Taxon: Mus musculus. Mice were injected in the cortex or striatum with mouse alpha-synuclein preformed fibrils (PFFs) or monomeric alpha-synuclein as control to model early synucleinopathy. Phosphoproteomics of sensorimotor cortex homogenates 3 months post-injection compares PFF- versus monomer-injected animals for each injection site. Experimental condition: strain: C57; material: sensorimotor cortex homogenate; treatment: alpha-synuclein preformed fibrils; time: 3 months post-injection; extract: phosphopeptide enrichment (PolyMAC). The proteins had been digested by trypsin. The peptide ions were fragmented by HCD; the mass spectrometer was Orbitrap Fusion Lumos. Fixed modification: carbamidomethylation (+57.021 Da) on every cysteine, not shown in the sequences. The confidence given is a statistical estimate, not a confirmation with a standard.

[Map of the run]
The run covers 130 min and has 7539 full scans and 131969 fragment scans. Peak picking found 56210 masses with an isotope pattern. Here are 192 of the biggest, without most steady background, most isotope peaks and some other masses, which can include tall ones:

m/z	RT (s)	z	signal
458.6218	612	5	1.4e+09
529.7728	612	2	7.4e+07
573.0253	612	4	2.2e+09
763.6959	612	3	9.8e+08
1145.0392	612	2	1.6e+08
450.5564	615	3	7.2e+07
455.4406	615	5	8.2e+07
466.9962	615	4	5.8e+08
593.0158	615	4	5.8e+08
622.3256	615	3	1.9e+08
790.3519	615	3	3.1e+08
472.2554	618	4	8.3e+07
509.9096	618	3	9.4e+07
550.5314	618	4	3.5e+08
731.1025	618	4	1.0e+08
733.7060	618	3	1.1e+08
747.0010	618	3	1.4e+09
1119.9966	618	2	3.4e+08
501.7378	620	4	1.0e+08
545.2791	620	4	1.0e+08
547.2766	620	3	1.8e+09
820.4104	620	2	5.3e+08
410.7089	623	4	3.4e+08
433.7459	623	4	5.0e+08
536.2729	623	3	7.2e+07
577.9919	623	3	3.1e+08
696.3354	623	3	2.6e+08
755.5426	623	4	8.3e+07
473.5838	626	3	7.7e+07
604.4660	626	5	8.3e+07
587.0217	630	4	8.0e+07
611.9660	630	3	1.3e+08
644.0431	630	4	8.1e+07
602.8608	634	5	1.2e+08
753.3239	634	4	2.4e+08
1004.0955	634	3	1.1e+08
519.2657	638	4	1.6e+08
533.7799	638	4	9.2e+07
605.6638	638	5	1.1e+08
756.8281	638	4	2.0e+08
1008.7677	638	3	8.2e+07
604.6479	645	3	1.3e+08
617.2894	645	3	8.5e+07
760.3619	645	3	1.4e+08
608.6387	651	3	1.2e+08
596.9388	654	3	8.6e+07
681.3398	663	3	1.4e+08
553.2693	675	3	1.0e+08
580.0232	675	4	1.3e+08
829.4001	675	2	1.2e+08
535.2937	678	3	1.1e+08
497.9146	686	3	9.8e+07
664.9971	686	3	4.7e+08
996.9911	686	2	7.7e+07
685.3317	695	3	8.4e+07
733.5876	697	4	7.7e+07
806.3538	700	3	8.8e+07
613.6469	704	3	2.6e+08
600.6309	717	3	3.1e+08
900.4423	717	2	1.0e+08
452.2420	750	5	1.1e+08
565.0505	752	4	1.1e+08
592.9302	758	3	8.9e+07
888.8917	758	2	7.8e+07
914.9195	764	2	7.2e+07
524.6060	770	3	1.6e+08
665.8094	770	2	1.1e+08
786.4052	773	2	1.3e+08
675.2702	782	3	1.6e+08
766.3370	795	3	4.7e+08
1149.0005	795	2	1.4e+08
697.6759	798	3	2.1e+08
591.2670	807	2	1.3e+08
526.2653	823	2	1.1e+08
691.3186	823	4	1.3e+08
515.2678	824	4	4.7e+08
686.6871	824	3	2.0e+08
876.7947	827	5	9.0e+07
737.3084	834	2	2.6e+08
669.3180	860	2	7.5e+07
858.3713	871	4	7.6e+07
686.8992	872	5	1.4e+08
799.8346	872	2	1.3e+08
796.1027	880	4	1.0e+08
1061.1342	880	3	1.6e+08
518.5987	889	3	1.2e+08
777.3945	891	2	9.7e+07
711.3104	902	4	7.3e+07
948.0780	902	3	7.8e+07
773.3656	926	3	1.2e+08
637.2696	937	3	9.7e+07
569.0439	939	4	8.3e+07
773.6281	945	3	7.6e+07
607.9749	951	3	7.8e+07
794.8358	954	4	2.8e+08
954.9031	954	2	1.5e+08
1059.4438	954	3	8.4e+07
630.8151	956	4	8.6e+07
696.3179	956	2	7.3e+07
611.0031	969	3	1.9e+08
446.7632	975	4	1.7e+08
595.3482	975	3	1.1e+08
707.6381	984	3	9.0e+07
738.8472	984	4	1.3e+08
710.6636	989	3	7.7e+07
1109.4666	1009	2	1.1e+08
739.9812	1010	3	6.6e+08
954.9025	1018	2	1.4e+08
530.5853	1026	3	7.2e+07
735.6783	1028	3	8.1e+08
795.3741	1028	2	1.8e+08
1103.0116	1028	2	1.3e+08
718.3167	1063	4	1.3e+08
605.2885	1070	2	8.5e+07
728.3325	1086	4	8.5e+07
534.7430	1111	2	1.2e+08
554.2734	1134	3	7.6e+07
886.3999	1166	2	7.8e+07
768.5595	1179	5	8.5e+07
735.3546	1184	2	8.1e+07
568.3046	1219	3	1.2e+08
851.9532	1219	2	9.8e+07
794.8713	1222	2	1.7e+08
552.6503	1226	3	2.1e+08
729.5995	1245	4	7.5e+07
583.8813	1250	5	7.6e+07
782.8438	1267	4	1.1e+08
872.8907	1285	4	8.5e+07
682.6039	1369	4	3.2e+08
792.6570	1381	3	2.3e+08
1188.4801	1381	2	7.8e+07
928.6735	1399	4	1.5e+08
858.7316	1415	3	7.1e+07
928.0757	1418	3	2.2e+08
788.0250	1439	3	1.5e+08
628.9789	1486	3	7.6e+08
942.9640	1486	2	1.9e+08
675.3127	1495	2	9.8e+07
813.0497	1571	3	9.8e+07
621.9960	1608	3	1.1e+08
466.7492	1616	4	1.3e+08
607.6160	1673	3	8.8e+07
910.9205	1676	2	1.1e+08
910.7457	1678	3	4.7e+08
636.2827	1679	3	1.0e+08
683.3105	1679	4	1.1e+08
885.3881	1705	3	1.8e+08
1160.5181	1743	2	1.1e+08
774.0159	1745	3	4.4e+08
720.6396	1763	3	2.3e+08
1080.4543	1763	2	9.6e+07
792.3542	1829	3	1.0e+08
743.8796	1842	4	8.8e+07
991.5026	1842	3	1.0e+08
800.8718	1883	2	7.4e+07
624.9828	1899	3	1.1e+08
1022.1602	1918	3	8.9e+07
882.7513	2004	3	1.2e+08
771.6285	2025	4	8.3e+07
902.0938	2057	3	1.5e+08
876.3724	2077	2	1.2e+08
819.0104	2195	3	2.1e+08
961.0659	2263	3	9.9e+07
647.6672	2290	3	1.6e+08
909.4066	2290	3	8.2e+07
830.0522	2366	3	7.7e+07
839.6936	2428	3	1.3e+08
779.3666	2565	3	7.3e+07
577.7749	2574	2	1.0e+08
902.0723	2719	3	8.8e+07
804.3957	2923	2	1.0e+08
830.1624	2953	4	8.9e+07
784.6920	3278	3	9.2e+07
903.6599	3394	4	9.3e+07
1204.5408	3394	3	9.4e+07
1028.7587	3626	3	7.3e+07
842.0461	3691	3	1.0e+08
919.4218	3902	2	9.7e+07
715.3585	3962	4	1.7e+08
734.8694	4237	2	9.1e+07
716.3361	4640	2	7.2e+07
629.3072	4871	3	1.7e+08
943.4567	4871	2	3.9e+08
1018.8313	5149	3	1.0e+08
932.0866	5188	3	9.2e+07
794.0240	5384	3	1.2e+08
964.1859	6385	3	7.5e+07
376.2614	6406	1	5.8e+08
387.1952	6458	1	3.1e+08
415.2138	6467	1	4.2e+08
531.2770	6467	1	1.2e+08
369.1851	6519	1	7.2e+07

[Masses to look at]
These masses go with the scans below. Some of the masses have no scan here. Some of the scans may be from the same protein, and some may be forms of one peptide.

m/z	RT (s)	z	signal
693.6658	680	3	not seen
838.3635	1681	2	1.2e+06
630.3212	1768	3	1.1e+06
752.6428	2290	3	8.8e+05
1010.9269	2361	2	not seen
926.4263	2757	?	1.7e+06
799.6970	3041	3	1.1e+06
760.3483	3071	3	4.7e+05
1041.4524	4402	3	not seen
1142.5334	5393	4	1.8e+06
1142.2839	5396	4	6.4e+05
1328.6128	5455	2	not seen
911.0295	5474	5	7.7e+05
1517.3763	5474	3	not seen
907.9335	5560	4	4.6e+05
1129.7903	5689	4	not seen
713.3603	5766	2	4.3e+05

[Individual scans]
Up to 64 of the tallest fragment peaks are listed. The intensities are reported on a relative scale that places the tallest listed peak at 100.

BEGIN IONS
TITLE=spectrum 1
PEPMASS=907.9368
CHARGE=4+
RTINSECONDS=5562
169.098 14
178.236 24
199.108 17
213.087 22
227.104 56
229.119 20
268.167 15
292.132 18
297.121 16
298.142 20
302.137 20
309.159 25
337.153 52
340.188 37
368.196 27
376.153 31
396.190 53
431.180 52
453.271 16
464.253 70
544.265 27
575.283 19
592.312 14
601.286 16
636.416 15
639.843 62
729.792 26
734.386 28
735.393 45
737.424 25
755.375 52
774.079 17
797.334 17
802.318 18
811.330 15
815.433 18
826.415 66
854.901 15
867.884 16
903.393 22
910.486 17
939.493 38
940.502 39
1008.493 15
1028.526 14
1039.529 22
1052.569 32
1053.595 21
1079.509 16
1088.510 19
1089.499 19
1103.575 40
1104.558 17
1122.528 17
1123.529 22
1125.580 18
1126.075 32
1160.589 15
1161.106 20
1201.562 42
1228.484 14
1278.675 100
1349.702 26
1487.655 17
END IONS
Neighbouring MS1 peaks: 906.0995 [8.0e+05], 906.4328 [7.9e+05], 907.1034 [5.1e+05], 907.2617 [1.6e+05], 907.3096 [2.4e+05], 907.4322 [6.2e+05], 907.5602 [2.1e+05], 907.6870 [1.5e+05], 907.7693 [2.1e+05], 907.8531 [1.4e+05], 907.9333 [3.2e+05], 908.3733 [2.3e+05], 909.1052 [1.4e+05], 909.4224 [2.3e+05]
Suggested sequence: ENIWDGVTTKTFCGTPDY(+79.97)IAPEIIAYQPYGK with an M+1 precursor (tentative, 40%) or ENIWDGVTTKTFCGT(+79.97)PDYIAPEIIAYQPYGK with an M+1 precursor (speculative, 20%) or ENIWDGVT(+79.97)TKTFCGTPDYIAPEIIAYQPYGK with an M+1 precursor (speculative, 10%) or EN(+0.98)IWDGVTTKTFCGTPDY(+79.97)IAPEIIAYQPYGK (speculative, 10%)
From: Isoform Beta-II of Protein kinase C beta type (Prkcb, P68404-2) (or a close relative), if the peptide is right
Explained peaks (first sequence): 464.25 (y4+) | 592.31 (y5+) | 755.38 (y6+) | 826.42 (y7+) | 939.49 (y8+) | 1052.57 (y9+) | 1278.68 (y11+) | 639.84 (y11++) | 1349.70 (y12+) | 575.28 (y5-NH3+) | 298.14 (internal APE) | 340.19 (internal PEI) | 453.27 (internal PEII) | 940.50 (y8+ iso1)

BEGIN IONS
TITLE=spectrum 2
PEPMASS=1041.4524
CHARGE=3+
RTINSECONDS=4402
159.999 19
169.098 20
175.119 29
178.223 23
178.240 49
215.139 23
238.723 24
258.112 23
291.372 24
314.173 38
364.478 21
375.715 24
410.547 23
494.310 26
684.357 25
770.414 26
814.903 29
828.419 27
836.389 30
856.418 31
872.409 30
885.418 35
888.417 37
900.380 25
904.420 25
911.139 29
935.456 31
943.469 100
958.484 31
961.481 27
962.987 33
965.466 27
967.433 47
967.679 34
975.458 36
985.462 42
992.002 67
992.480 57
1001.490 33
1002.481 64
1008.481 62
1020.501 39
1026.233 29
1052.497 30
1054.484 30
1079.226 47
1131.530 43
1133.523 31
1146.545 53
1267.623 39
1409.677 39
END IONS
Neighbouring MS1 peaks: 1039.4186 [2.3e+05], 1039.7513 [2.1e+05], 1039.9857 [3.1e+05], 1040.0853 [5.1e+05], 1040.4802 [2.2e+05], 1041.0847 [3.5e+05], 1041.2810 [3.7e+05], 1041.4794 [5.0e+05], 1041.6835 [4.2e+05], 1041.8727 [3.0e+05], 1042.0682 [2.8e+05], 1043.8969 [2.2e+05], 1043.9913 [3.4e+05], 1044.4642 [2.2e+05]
Suggested sequence: unassigned

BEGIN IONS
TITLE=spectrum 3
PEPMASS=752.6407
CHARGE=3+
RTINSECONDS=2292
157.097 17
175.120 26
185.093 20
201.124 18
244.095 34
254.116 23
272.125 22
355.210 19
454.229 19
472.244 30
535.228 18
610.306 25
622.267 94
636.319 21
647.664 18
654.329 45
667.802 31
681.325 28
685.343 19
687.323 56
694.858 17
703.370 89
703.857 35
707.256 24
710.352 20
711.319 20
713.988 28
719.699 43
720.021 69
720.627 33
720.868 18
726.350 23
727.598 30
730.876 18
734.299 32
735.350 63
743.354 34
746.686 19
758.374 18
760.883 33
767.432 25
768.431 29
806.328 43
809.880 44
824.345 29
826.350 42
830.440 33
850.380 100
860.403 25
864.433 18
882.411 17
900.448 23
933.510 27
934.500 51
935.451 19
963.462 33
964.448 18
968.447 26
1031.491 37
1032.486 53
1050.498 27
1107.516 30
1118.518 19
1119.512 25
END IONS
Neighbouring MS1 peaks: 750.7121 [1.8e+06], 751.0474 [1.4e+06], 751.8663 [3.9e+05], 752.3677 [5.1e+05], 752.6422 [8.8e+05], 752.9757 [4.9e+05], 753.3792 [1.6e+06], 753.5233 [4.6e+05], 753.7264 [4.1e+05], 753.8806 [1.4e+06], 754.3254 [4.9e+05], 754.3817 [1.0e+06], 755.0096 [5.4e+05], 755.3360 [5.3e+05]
Suggested sequence: RES(+79.97)QGSVSS(+79.97)AGSLDLSEACR (speculative, 35%) or RES(+79.97)QGSVS(+79.97)SAGSLDLSEACR (speculative, 20%) or RES(+79.97)QGS(+79.97)VSSAGSLDLSEACR (speculative, 20%) or RESQGS(+79.97)VSS(+79.97)AGSLDLSEACR (speculative, 5%)
Same sequence; the site is what is uncertain.
From: Regulator of G-protein signaling 12 (Rgs12, Q8CGE9)
Explained peaks (first sequence): 175.12 (y1+) | 535.23 (y4+) | 622.27 (y5+) | 735.35 (y6+) | 850.38 (y7+) | 963.46 (y8+) | 1050.50 (y9+) | 1107.52 (y10+) | 824.35 (b7+) | 1032.49 (y9-H2O+) | 667.80 (y13-H3PO4++) | 707.26 (b6-H2O+) | 726.35 (b7-H3PO4+) | 806.33 (b7-H2O+)

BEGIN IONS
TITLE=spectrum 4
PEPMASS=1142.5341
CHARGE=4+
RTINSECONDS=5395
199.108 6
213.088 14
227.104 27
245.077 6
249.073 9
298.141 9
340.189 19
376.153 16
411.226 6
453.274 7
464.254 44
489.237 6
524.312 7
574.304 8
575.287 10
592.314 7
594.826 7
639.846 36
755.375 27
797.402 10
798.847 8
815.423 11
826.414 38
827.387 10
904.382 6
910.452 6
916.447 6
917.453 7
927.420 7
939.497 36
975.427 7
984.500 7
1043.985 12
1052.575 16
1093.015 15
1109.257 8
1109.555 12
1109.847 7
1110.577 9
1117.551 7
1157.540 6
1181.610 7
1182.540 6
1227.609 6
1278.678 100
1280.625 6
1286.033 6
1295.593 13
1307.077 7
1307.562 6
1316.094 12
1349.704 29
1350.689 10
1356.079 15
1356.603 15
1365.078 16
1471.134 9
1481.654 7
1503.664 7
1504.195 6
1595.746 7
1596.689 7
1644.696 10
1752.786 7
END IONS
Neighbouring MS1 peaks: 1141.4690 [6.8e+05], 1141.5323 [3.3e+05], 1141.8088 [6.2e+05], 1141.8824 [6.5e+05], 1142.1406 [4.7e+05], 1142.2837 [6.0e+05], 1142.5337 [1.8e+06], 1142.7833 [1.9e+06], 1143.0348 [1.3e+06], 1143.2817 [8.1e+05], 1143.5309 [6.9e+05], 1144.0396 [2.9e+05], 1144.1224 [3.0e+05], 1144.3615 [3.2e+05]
Suggested sequence: IADFGM(+15.99)CKENIWDGVTTKT(+79.97)FCGTPDYIAPEIIAYQPYGK with an M+1 precursor (speculative, 30%) or IADFGM(+15.99)CKENIWDGVTTKTFCGT(+79.97)PDYIAPEIIAYQPYGK with an M+1 precursor (speculative, 25%) or IADFGM(+15.99)CKENIWDGVTT(+79.97)KTFCGTPDYIAPEIIAYQPYGK with an M+1 precursor (speculative, 25%) or IADFGM(+15.99)CKENIWDGVT(+79.97)TKTFCGTPDYIAPEIIAYQPYGK with an M+1 precursor (speculative, 10%)
Same sequence; the site is what is uncertain.
From: Isoform Beta-II of Protein kinase C beta type (Prkcb, P68404-2) (or a close relative)
Explained peaks (first sequence): 464.25 (y4+) | 592.31 (y5+) | 755.38 (y6+) | 826.41 (y7+) | 939.50 (y8+) | 1052.58 (y9+) | 1181.61 (y10+) | 1278.68 (y11+) | 639.85 (y11++) | 1349.70 (y12+) | 1295.59 (b11+) | 1481.65 (b12+) | 1596.69 (b13+) | 798.85 (b13++) | 1752.79 (b15+) | 927.42 (b16++) | 1286.03 (b21++) | 1365.08 (b23++) | 1471.13 (b25++) | 1644.70 (b28++) | 575.29 (y5-NH3+) | 910.45 (y16-H2O++) | 1316.09 (b23-H3PO4++) | 1356.08 (b23-H2O++) | 1503.66 (b26-H3PO4++) | 1595.75 (b28-H3PO4++) | 199.11 (internal TP) | 213.09 (internal PD) | 227.10 (internal PE) | 298.14 (internal APE) | 340.19 (internal PEI) | 376.15 (internal PDY) | 411.23 (internal IAPE) | 453.27 (internal PEII) | 489.24 (internal PDYI) | 524.31 (internal PEIIA)

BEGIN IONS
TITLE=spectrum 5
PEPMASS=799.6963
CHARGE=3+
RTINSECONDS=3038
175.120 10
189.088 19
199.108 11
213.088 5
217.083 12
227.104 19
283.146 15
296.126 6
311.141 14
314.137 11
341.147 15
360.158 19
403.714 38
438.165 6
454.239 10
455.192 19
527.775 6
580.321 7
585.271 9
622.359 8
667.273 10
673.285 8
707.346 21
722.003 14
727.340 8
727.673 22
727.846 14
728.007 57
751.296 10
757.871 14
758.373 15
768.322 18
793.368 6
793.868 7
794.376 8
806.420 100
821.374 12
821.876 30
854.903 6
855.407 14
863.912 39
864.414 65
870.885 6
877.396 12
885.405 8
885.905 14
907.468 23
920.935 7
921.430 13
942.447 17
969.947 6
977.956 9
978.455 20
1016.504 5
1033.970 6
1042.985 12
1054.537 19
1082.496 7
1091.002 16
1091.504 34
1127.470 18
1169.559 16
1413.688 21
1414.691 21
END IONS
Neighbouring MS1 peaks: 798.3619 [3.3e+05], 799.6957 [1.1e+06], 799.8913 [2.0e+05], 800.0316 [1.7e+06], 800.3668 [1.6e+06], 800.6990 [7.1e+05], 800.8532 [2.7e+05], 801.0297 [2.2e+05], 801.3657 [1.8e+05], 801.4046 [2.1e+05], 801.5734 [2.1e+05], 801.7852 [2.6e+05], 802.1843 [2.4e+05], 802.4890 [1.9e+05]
Suggested sequence: DTPENNPDTPFDFTPENYKR (firm, 99%)
From: NADH dehydrogenase [ubiquinone] flavoprotein 2, mitochondrial (Ndufv2, Q9D6J6)
Explained peaks: 175.12 (y1+) | 580.32 (y4+) | 806.42 (y6+) | 403.71 (y6++) | 907.47 (y7+) | 454.24 (y7++) | 1054.54 (y8+) | 527.78 (y8++) | 1169.56 (y9+) | 1413.69 (y11+) | 707.35 (y11++) | 757.87 (y12++) | 863.91 (y14++) | 920.94 (y15++) | 977.96 (y16++) | 1091.00 (y18++) | 727.67 (y18+++) | 217.08 (b2+) | 314.14 (b3+) | 768.32 (b7+) | 854.90 (y14-H2O++) | 1033.97 (y17-NH3++) | 1082.50 (y18-NH3++) | 296.13 (b3-H2O+) | 751.30 (b7-NH3+) | 189.09 (a2+) | 199.11 (internal TP) | 213.09 (internal PD) | 227.10 (internal PE) | 341.15 (internal PEN) | 360.16 (internal PFD) | 455.19 (internal PENN) | 667.27 (internal PENNPD) | 673.29 (internal PDTPFD) | 728.01 (y18+++ iso1) | 758.37 (y12++ iso1) | 864.41 (y14++ iso1) | 921.43 (y15++ iso1) | 978.46 (y16++ iso1) | 1091.50 (y18++ iso1) | 1414.69 (y11+ iso1)

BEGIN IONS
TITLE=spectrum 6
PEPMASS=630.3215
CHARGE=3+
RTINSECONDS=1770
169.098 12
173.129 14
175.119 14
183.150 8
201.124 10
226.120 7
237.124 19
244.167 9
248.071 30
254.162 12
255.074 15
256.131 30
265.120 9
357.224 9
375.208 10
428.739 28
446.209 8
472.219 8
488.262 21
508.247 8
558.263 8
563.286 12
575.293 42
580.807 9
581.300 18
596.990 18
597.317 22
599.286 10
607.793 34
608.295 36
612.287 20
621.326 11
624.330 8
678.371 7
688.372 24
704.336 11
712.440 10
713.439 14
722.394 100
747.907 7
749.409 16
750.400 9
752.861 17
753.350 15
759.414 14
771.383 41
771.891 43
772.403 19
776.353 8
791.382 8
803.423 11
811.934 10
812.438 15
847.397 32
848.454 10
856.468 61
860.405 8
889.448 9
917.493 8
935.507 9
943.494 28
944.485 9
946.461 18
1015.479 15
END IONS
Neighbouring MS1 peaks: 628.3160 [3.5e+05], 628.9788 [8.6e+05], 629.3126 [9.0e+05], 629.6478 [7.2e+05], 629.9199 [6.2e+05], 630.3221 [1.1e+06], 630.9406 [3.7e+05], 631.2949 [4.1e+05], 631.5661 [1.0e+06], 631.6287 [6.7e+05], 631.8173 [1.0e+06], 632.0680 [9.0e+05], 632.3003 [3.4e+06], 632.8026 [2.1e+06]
Suggested sequence: RPAGGS(+79.97)LGAVSPALSGGQAR (firm, 99%)
From: Ras-related protein Rab-12 (Rab12, P35283)
Explained peaks: 175.12 (y1+) | 488.26 (y5+) | 575.29 (y6+) | 688.37 (y7+) | 759.41 (y8+) | 856.47 (y9+) | 428.74 (y9++) | 943.49 (y10+) | 254.16 (b2+) | 776.35 (b8+) | 847.40 (b9+) | 946.46 (b10+) | 558.26 (y6-NH3+) | 678.37 (b8-H3PO4+) | 749.41 (b9-H3PO4+) | 375.21 (b9-H3PO4++) | 935.51 (b11-H3PO4+) | 1015.48 (b11-H2O+) | 508.25 (b11-H2O++) | 624.33 (prec-H2O+++) | 226.12 (internal PAG) | 256.13 (internal SPA)

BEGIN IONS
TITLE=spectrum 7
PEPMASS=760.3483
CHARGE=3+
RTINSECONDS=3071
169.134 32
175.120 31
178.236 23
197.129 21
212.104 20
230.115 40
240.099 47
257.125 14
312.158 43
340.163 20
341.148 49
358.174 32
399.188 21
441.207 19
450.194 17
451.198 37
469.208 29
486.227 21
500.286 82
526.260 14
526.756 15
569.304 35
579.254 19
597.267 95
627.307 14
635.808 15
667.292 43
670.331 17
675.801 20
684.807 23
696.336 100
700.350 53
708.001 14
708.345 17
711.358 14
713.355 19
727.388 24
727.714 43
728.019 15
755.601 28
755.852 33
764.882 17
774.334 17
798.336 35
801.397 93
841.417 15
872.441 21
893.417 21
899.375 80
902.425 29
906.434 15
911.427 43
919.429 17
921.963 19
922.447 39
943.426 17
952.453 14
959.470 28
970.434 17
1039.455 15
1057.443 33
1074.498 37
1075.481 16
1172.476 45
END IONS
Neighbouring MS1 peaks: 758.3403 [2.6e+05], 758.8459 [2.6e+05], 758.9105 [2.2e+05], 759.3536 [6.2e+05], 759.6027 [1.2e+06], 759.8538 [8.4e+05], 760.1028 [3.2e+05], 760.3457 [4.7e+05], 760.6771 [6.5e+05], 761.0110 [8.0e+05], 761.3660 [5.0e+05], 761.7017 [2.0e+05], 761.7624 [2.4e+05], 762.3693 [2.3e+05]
Suggested sequence: (-17.03)-QQTQQVQSPVDSATMS(+79.97)PVER (good, 90%)
From: RAS protein activator like 2 (Rasal2, E9PW37)
Explained peaks: 175.12 (y1+) | 500.29 (y4+) | 667.29 (y5+) | 798.34 (y6+) | 899.38 (y7+) | 450.19 (y7++) | 1057.44 (y9+) | 1172.48 (y10+) | 684.81 (y12++) | 240.10 (b2+) | 341.15 (b3+) | 469.21 (b4+) | 597.27 (b5+) | 696.34 (b6+) | 911.43 (b8+) | 569.30 (y5-H3PO4+) | 700.35 (y6-H3PO4+) | 801.40 (y7-H3PO4+) | 872.44 (y8-H3PO4+) | 959.47 (y9-H3PO4+) | 1074.50 (y10-H3PO4+) | 635.81 (y12-H3PO4++) | 675.80 (y12-H2O++) | 1075.48 (y19-H2O++) | 451.20 (b4-H2O+) | 579.25 (b5-H2O+) | 893.42 (b8-H2O+) | 212.10 (a2+) | 169.13 (internal PV-CO) | 197.13 (internal PV) | 230.12 (internal QT) | 257.13 (internal QQ) | 312.16 (internal PVD) | 340.16 (internal QTQ-H2O) | 358.17 (internal QTQ) | 399.19 (internal SPVD)

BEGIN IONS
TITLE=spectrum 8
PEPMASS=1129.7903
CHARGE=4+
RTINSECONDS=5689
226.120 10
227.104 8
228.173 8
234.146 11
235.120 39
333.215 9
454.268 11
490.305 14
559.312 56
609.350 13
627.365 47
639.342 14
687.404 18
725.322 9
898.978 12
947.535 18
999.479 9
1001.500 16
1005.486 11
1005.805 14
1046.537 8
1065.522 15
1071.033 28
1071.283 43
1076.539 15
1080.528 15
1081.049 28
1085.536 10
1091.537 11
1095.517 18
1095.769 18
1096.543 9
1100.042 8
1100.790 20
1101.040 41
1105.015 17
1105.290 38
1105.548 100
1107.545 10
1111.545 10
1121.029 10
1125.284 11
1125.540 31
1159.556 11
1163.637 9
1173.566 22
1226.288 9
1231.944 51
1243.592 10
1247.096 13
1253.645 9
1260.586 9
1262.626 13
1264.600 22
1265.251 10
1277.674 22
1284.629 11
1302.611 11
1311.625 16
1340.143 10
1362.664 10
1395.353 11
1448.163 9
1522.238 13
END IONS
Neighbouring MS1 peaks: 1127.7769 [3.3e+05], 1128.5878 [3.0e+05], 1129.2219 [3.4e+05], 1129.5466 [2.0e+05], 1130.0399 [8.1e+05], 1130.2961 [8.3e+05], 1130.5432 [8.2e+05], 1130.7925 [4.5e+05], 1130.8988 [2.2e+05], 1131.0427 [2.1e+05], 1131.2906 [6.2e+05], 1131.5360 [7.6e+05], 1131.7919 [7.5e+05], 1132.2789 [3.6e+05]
Suggested sequence: HPPVLT(+79.97)PPDQEVIRNIDQSEFEGFS(+79.97)FVNSEFLKPEVKS (good, 90%)
From: Isoform Beta-II of Protein kinase C beta type (Prkcb, P68404-2)
Explained peaks: 234.15 (y2+) | 333.22 (y3+) | 559.31 (y5+) | 687.40 (y6+) | 1163.64 (y10+) | 1277.67 (y11+) | 639.34 (y11++) | 1264.60 (y32+++) | 235.12 (b2+) | 1001.50 (b17++) | 1065.52 (b18++) | 1173.57 (b20++) | 1247.10 (b21++) | 1311.63 (b22++) | 1340.14 (b23++) | 898.98 (y16-H3PO4++) | 627.37 (b6-H3PO4+) | 1100.04 (b19-H2O++) | 1262.63 (b22-H3PO4++) | 1302.61 (b22-H2O++) | 1448.16 (b25-H3PO4++) | 1105.29 (prec-H3PO4++++) | 1125.28 (prec-H2O++++) | 1125.54 (prec-NH3++++) | 227.10 (internal PE) | 228.17 (internal VK) | 454.27 (internal KPEV) | 1105.55 (prec-H3PO4++++ iso1)

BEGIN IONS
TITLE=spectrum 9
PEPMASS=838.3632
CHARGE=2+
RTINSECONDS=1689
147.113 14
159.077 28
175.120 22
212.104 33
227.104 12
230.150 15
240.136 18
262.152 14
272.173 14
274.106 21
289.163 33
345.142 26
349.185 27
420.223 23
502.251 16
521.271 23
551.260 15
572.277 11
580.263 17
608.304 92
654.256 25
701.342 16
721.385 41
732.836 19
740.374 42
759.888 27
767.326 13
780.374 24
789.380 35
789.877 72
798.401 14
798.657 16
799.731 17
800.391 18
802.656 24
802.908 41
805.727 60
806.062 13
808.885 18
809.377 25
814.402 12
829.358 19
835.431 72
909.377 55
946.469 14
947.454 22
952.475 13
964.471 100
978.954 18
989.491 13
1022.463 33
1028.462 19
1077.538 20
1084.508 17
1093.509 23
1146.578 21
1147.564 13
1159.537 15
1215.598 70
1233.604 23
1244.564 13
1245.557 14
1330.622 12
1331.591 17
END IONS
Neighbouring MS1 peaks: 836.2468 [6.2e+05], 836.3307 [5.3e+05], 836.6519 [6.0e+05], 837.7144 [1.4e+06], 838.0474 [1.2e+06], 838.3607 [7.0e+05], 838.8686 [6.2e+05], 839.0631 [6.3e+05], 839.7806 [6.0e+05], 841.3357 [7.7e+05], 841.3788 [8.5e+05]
Suggested sequence: ASADSS(+79.97)LENLSTASSR (good, 85%)
From: RAS protein activator like 2 (Rasal2, E9PW37)
Explained peaks: 175.12 (y1+) | 262.15 (y2+) | 349.19 (y3+) | 420.22 (y4+) | 521.27 (y5+) | 608.30 (y6+) | 721.39 (y7+) | 835.43 (y8+) | 964.47 (y9+) | 1244.56 (y11+) | 1331.59 (y12+) | 159.08 (b2+) | 345.14 (b4+) | 946.47 (y9-H2O+) | 947.45 (y9-NH3+) | 1146.58 (y11-H3PO4+) | 1233.60 (y12-H3PO4+) | 212.10 (b3-H2O+) | 789.38 (prec-H3PO4++) | 829.36 (prec-H2O++) | 274.11 (internal SAD) | 1245.56 (y11+ iso1)

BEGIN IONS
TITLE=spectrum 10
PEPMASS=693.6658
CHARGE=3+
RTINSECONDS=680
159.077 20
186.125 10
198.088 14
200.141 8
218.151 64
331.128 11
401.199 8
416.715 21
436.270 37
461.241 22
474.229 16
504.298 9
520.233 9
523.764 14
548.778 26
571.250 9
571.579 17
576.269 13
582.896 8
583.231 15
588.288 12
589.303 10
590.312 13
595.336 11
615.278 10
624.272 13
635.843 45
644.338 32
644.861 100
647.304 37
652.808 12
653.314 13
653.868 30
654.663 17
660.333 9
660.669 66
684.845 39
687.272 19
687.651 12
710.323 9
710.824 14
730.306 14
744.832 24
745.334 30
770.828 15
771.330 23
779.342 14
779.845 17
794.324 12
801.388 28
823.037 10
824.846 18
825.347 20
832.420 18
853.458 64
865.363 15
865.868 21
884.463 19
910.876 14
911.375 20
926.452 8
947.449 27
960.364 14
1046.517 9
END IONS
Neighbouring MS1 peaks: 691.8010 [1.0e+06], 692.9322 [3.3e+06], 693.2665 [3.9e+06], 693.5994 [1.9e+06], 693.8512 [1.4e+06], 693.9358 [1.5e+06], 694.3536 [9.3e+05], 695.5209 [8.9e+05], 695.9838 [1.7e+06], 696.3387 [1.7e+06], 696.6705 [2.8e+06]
Suggested sequence: no reliable match

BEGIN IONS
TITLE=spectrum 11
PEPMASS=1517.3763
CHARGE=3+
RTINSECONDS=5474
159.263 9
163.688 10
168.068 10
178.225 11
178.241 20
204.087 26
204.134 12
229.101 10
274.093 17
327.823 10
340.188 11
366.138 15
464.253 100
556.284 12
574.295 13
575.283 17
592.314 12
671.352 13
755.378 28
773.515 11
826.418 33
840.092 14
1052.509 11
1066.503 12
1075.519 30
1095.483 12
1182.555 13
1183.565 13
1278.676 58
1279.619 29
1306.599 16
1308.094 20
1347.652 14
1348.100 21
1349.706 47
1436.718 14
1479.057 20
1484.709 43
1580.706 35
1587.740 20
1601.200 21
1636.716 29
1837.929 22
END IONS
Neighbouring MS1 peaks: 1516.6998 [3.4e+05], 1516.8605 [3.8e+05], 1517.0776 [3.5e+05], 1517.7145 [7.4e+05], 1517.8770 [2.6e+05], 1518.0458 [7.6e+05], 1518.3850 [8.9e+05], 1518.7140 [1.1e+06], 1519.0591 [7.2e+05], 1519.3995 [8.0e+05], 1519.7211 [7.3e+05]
Suggested sequence: IADFGMCKENIWDGVTTKTFCGT(+79.97)PDYIAPEIIAYQPYGK (speculative, 35%) or IADFGMCKENIWDGVT(+79.97)TKTFCGTPDYIAPEIIAYQPYGK (speculative, 20%) or IADFGMCKENIWDGVTT(+79.97)KTFCGTPDYIAPEIIAYQPYGK (speculative, 20%) or IADFGMCKENIWDGVTTKT(+79.97)FCGTPDYIAPEIIAYQPYGK (speculative, 15%)
Same sequence; the site is what is uncertain.
From: Isoform Beta-II of Protein kinase C beta type (Prkcb, P68404-2) (or a close relative)
Explained peaks (first sequence): 204.13 (y2+) | 464.25 (y4+) | 592.31 (y5+) | 755.38 (y6+) | 826.42 (y7+) | 1278.68 (y11+) | 1349.71 (y12+) | 1837.93 (y16+) | 1306.60 (y22++) | 1580.71 (b13+) | 1601.20 (b27++) | 1636.72 (b28++) | 575.28 (y5-NH3+) | 1436.72 (y26-H3PO4++) | 1075.52 (b19-H2O++) | 1308.09 (b23-H3PO4++) | 1587.74 (b28-H3PO4++) | 1484.71 (prec-H3PO4+++) | 340.19 (internal PEI)

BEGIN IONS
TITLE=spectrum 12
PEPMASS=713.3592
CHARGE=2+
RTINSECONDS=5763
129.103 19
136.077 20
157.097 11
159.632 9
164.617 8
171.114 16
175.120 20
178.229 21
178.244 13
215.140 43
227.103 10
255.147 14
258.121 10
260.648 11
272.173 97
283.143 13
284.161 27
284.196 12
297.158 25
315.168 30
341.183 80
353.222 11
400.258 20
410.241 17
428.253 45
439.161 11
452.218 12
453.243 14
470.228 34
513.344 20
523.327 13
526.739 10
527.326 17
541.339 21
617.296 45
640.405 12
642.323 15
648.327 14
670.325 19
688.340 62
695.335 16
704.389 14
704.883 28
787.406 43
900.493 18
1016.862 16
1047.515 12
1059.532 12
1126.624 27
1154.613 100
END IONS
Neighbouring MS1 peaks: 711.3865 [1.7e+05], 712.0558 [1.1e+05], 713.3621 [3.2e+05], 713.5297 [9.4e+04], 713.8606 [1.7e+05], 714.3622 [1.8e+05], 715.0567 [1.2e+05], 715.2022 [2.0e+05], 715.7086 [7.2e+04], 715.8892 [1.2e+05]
Suggested sequence: LGGSLIVAFEGS(+79.97)PV (firm, 99%)
From: Destrin (Dstn, Q9R0P5)
Explained peaks: 215.14 (y2+) | 439.16 (y4+) | 171.11 (b2+) | 315.17 (b4+) | 428.25 (b5+) | 541.34 (b6+) | 640.41 (b7+) | 284.16 (y3-H3PO4+) | 341.18 (y4-H3PO4+) | 470.23 (y5-H3PO4+) | 617.30 (y6-H3PO4+) | 688.34 (y7-H3PO4+) | 787.41 (y8-H3PO4+) | 900.49 (y9-H3PO4+) | 297.16 (b4-H2O+) | 410.24 (b5-H2O+) | 523.33 (b6-H2O+) | 400.26 (a5+) | 513.34 (a6+) | 284.20 (internal IVA)

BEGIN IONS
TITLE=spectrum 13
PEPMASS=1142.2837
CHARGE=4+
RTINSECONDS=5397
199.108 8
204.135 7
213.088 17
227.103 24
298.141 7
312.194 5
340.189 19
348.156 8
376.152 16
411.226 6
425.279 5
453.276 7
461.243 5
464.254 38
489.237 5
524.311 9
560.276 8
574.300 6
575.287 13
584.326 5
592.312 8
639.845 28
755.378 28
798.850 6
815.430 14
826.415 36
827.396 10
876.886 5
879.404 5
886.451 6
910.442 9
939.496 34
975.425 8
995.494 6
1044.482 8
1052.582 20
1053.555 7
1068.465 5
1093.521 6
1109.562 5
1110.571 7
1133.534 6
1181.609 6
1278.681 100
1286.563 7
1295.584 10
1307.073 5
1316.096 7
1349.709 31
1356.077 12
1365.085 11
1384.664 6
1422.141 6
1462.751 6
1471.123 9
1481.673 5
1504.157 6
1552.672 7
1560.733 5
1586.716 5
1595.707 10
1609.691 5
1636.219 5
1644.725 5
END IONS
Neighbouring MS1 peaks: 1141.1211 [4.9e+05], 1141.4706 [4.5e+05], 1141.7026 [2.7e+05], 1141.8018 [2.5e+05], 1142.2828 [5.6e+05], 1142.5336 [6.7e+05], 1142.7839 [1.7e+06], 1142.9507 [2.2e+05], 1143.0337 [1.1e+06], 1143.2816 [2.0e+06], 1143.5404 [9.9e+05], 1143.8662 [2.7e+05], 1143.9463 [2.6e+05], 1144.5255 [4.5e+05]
Suggested sequence: IADFGM(+15.99)CKENIWDGVTTKTFCGT(+79.97)PDYIAPEIIAYQPYGK (speculative, 35%) or IADFGM(+15.99)CKENIWDGVTTKT(+79.97)FCGTPDYIAPEIIAYQPYGK (speculative, 20%) or IADFGM(+15.99)CKENIWDGVT(+79.97)TKTFCGTPDYIAPEIIAYQPYGK (speculative, 15%) or IADFGM(+15.99)CKENIWDGVTT(+79.97)KTFCGTPDYIAPEIIAYQPYGK (speculative, 15%)
Same sequence; the site is what is uncertain.
From: Isoform Beta-II of Protein kinase C beta type (Prkcb, P68404-2) (or a close relative)
Explained peaks (first sequence): 204.14 (y2+) | 464.25 (y4+) | 592.31 (y5+) | 755.38 (y6+) | 826.42 (y7+) | 939.50 (y8+) | 1052.58 (y9+) | 1278.68 (y11+) | 639.85 (y11++) | 1349.71 (y12+) | 1068.47 (b9+) | 1295.58 (b11+) | 1481.67 (b12+) | 798.85 (b13++) | 876.89 (b15++) | 1365.09 (b23++) | 1471.12 (b25++) | 1552.67 (b26++) | 1644.73 (b28++) | 575.29 (y5-NH3+) | 1316.10 (b23-H3PO4++) | 1356.08 (b23-H2O++) | 1422.14 (b25-H3PO4++) | 1636.22 (b28-NH3++) | 199.11 (internal PE-CO) | 213.09 (internal PD) | 227.10 (internal PE) | 298.14 (internal APE) | 340.19 (internal PEI) | 376.15 (internal PDY) | 411.23 (internal IAPE) | 453.28 (internal PEII) | 489.24 (internal PDYI) | 524.31 (internal PEIIA) | 560.28 (internal PDYIA)

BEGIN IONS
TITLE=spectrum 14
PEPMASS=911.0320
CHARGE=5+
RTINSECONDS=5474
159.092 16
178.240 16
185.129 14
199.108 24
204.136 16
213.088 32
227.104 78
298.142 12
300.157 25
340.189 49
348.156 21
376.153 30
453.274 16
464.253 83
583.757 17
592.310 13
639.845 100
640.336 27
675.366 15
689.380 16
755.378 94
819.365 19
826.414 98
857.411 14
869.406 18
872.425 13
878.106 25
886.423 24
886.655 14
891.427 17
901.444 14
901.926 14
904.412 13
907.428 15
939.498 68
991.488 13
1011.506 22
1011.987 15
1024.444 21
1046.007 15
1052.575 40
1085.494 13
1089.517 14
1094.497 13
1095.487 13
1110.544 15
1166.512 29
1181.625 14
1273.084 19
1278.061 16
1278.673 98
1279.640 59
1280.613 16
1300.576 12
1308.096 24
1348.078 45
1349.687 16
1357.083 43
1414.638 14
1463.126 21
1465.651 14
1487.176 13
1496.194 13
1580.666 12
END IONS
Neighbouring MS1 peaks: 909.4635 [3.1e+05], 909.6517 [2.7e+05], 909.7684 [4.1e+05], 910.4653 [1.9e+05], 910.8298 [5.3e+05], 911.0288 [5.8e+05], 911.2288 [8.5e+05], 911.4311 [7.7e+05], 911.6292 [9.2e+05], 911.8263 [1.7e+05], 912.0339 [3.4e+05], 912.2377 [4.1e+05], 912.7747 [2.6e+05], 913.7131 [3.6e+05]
Suggested sequence: IADFGMCKENIWDGVTT(+79.97)KTFCGTPDYIAPEIIAYQPYGK with an M+1 precursor (speculative, 25%) or IADFGMCKENIWDGVT(+79.97)TKTFCGTPDYIAPEIIAYQPYGK with an M+1 precursor (speculative, 25%) or IADFGMCKENIWDGVTTKT(+79.97)FCGTPDYIAPEIIAYQPYGK with an M+1 precursor (speculative, 25%) or IADFGMCKENIWDGVTTKTFCGT(+79.97)PDYIAPEIIAYQPYGK with an M+1 precursor (speculative, 25%)
Same sequence; the site is what is uncertain.
From: Isoform Beta-II of Protein kinase C beta type (Prkcb, P68404-2) (or a close relative)
Explained peaks (first sequence): 204.14 (y2+) | 464.25 (y4+) | 592.31 (y5+) | 755.38 (y6+) | 826.41 (y7+) | 939.50 (y8+) | 1052.58 (y9+) | 1181.63 (y10+) | 1278.67 (y11+) | 639.85 (y11++) | 675.37 (y12++) | 185.13 (b2+) | 300.16 (b3+) | 1166.51 (b10+) | 583.76 (b10++) | 1465.65 (b12+) | 819.37 (b14++) | 1278.06 (b21++) | 1357.08 (b23++) | 1463.13 (b25++) | 1308.10 (b23-H3PO4++) | 1348.08 (b23-H2O++) | 907.43 (prec-NH3^5) | 199.11 (internal TP) | 213.09 (internal PD) | 227.10 (internal PE) | 298.14 (internal APE) | 340.19 (internal PEI) | 376.15 (internal PDY) | 453.27 (internal PEII) | 159.09 (immonium W)

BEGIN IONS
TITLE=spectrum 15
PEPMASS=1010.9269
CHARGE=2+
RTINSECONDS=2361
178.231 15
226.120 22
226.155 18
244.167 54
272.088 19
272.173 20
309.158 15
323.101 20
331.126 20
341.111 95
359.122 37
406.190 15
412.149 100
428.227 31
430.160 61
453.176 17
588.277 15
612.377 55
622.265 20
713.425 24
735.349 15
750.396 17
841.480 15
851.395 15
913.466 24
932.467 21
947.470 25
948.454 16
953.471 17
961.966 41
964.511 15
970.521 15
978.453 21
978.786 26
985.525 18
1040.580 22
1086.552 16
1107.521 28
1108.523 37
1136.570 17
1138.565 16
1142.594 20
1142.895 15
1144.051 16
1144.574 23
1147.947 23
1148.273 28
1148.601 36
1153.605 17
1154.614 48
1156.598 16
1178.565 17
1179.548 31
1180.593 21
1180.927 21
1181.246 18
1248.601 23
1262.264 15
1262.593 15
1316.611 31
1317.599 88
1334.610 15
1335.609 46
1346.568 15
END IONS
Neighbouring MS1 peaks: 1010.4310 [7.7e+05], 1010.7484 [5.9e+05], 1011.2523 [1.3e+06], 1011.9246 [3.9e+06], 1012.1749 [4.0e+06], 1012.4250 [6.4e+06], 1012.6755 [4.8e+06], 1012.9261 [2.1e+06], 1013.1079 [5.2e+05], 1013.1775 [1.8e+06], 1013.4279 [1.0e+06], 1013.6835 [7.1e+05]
Suggested sequence: ESQGSVS(+79.97)SAGSLDLSEACR with an M+1 precursor (speculative, 30%) or ESQGSVSS(+79.97)AGSLDLSEACR with an M+1 precursor (speculative, 10%) or ESQGS(+79.97)VSSAGSLDLSEACR with an M+1 precursor (speculative, 10%) or ES(+79.97)QGSVSSAGSLDLSEACR with an M+1 precursor (speculative, 5%)
Same sequence; the site is what is uncertain.
From: Regulator of G-protein signaling 12 (Rgs12, Q8CGE9), if the peptide is right
Explained peaks (first sequence): 406.19 (y3+) | 622.27 (y5+) | 735.35 (y6+) | 1107.52 (y10+) | 1178.57 (y11+) | 1334.61 (y13-H3PO4+) | 1108.52 (y10+ iso1) | 1335.61 (y13-H3PO4+ iso1)

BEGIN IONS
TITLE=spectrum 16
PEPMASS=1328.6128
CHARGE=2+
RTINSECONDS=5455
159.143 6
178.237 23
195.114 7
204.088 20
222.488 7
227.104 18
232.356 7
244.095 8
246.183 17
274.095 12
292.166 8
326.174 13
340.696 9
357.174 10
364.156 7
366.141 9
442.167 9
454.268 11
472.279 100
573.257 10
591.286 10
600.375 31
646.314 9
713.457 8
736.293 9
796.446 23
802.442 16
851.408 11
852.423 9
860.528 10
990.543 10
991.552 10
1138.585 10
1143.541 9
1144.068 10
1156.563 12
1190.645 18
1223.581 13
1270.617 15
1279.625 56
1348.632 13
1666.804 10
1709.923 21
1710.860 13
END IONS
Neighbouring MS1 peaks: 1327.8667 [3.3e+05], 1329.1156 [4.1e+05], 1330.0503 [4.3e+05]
Suggested sequence: IDQSEFEGFS(+79.97)FVNSEFLKPEVK (tentative, 45%) or IDQSEFEGFSFVNS(+79.97)EFLKPEVK (tentative, 45%)
Same sequence; the site is what is uncertain.
From: Isoform Beta-II of Protein kinase C beta type (Prkcb, P68404-2)
Explained peaks (first sequence): 246.18 (y2+) | 472.28 (y4+) | 600.38 (y5+) | 713.46 (y6+) | 860.53 (y7+) | 1190.65 (y10+) | 357.17 (b3+) | 573.26 (b5+) | 454.27 (y4-H2O+) | 1279.63 (prec-H3PO4++) | 227.10 (internal PE) | 244.10 (internal DQ) | 326.17 (internal PEV)

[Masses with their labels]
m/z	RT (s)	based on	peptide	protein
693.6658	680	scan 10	unknown	-
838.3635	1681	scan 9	ASADSS(+79.97)LENLSTASSR	Rasal2
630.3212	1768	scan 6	RPAGGS(+79.97)LGAVSPALSGGQAR	Rab12
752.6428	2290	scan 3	RES(+79.97)QGSVSS(+79.97)AGSLDLSEACR (site uncertain)	Rgs12
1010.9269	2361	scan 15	ESQGSVS(+79.97)SAGSLDLSEACR with an M+1 precursor (only a guess)	Rgs12, if the peptide is right
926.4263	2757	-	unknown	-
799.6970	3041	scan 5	DTPENNPDTPFDFTPENYKR	Ndufv2
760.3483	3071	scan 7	(-17.03)-QQTQQVQSPVDSATMS(+79.97)PVER	Rasal2
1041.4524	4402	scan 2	unknown	-
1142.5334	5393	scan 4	IADFGM(+15.99)CKENIWDGVTTKT(+79.97)FCGTPDYIAPEIIAYQPYGK with an M+1 precursor (site uncertain)	Prkcb (or a close relative)
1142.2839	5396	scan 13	IADFGM(+15.99)CKENIWDGVTTKTFCGT(+79.97)PDYIAPEIIAYQPYGK (site uncertain)	Prkcb (or a close relative)
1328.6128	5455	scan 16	IDQSEFEGFS(+79.97)FVNSEFLKPEVK (site uncertain)	Prkcb
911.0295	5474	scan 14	IADFGMCKENIWDGVTT(+79.97)KTFCGTPDYIAPEIIAYQPYGK with an M+1 precursor (site uncertain)	Prkcb (or a close relative)
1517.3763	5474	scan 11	IADFGMCKENIWDGVTTKTFCGT(+79.97)PDYIAPEIIAYQPYGK (site uncertain)	Prkcb (or a close relative)
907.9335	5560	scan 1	ENIWDGVTTKTFCGTPDY(+79.97)IAPEIIAYQPYGK with an M+1 precursor (only a guess)	Prkcb (or a close relative), if the peptide is right
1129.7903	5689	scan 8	HPPVLT(+79.97)PPDQEVIRNIDQSEFEGFS(+79.97)FVNSEFLKPEVKS	Prkcb
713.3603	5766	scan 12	LGGSLIVAFEGS(+79.97)PV	Dstn

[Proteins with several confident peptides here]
- Scans 4, 8, 11, 13, 14 and 16: 3 peptides of Isoform Beta-II of Protein kinase C beta type (Prkcb, P68404-2). These scans cover residues 482-520 and 636-673 of its 673 residues. 1 of the peptides could also come from a close relative. Scan 1 may belong here too.
- Scans 7 and 9: 2 peptides of RAS protein activator like 2 (Rasal2, E9PW37). These scans cover residues 945-960 and 1086-1105 of its 1286 residues.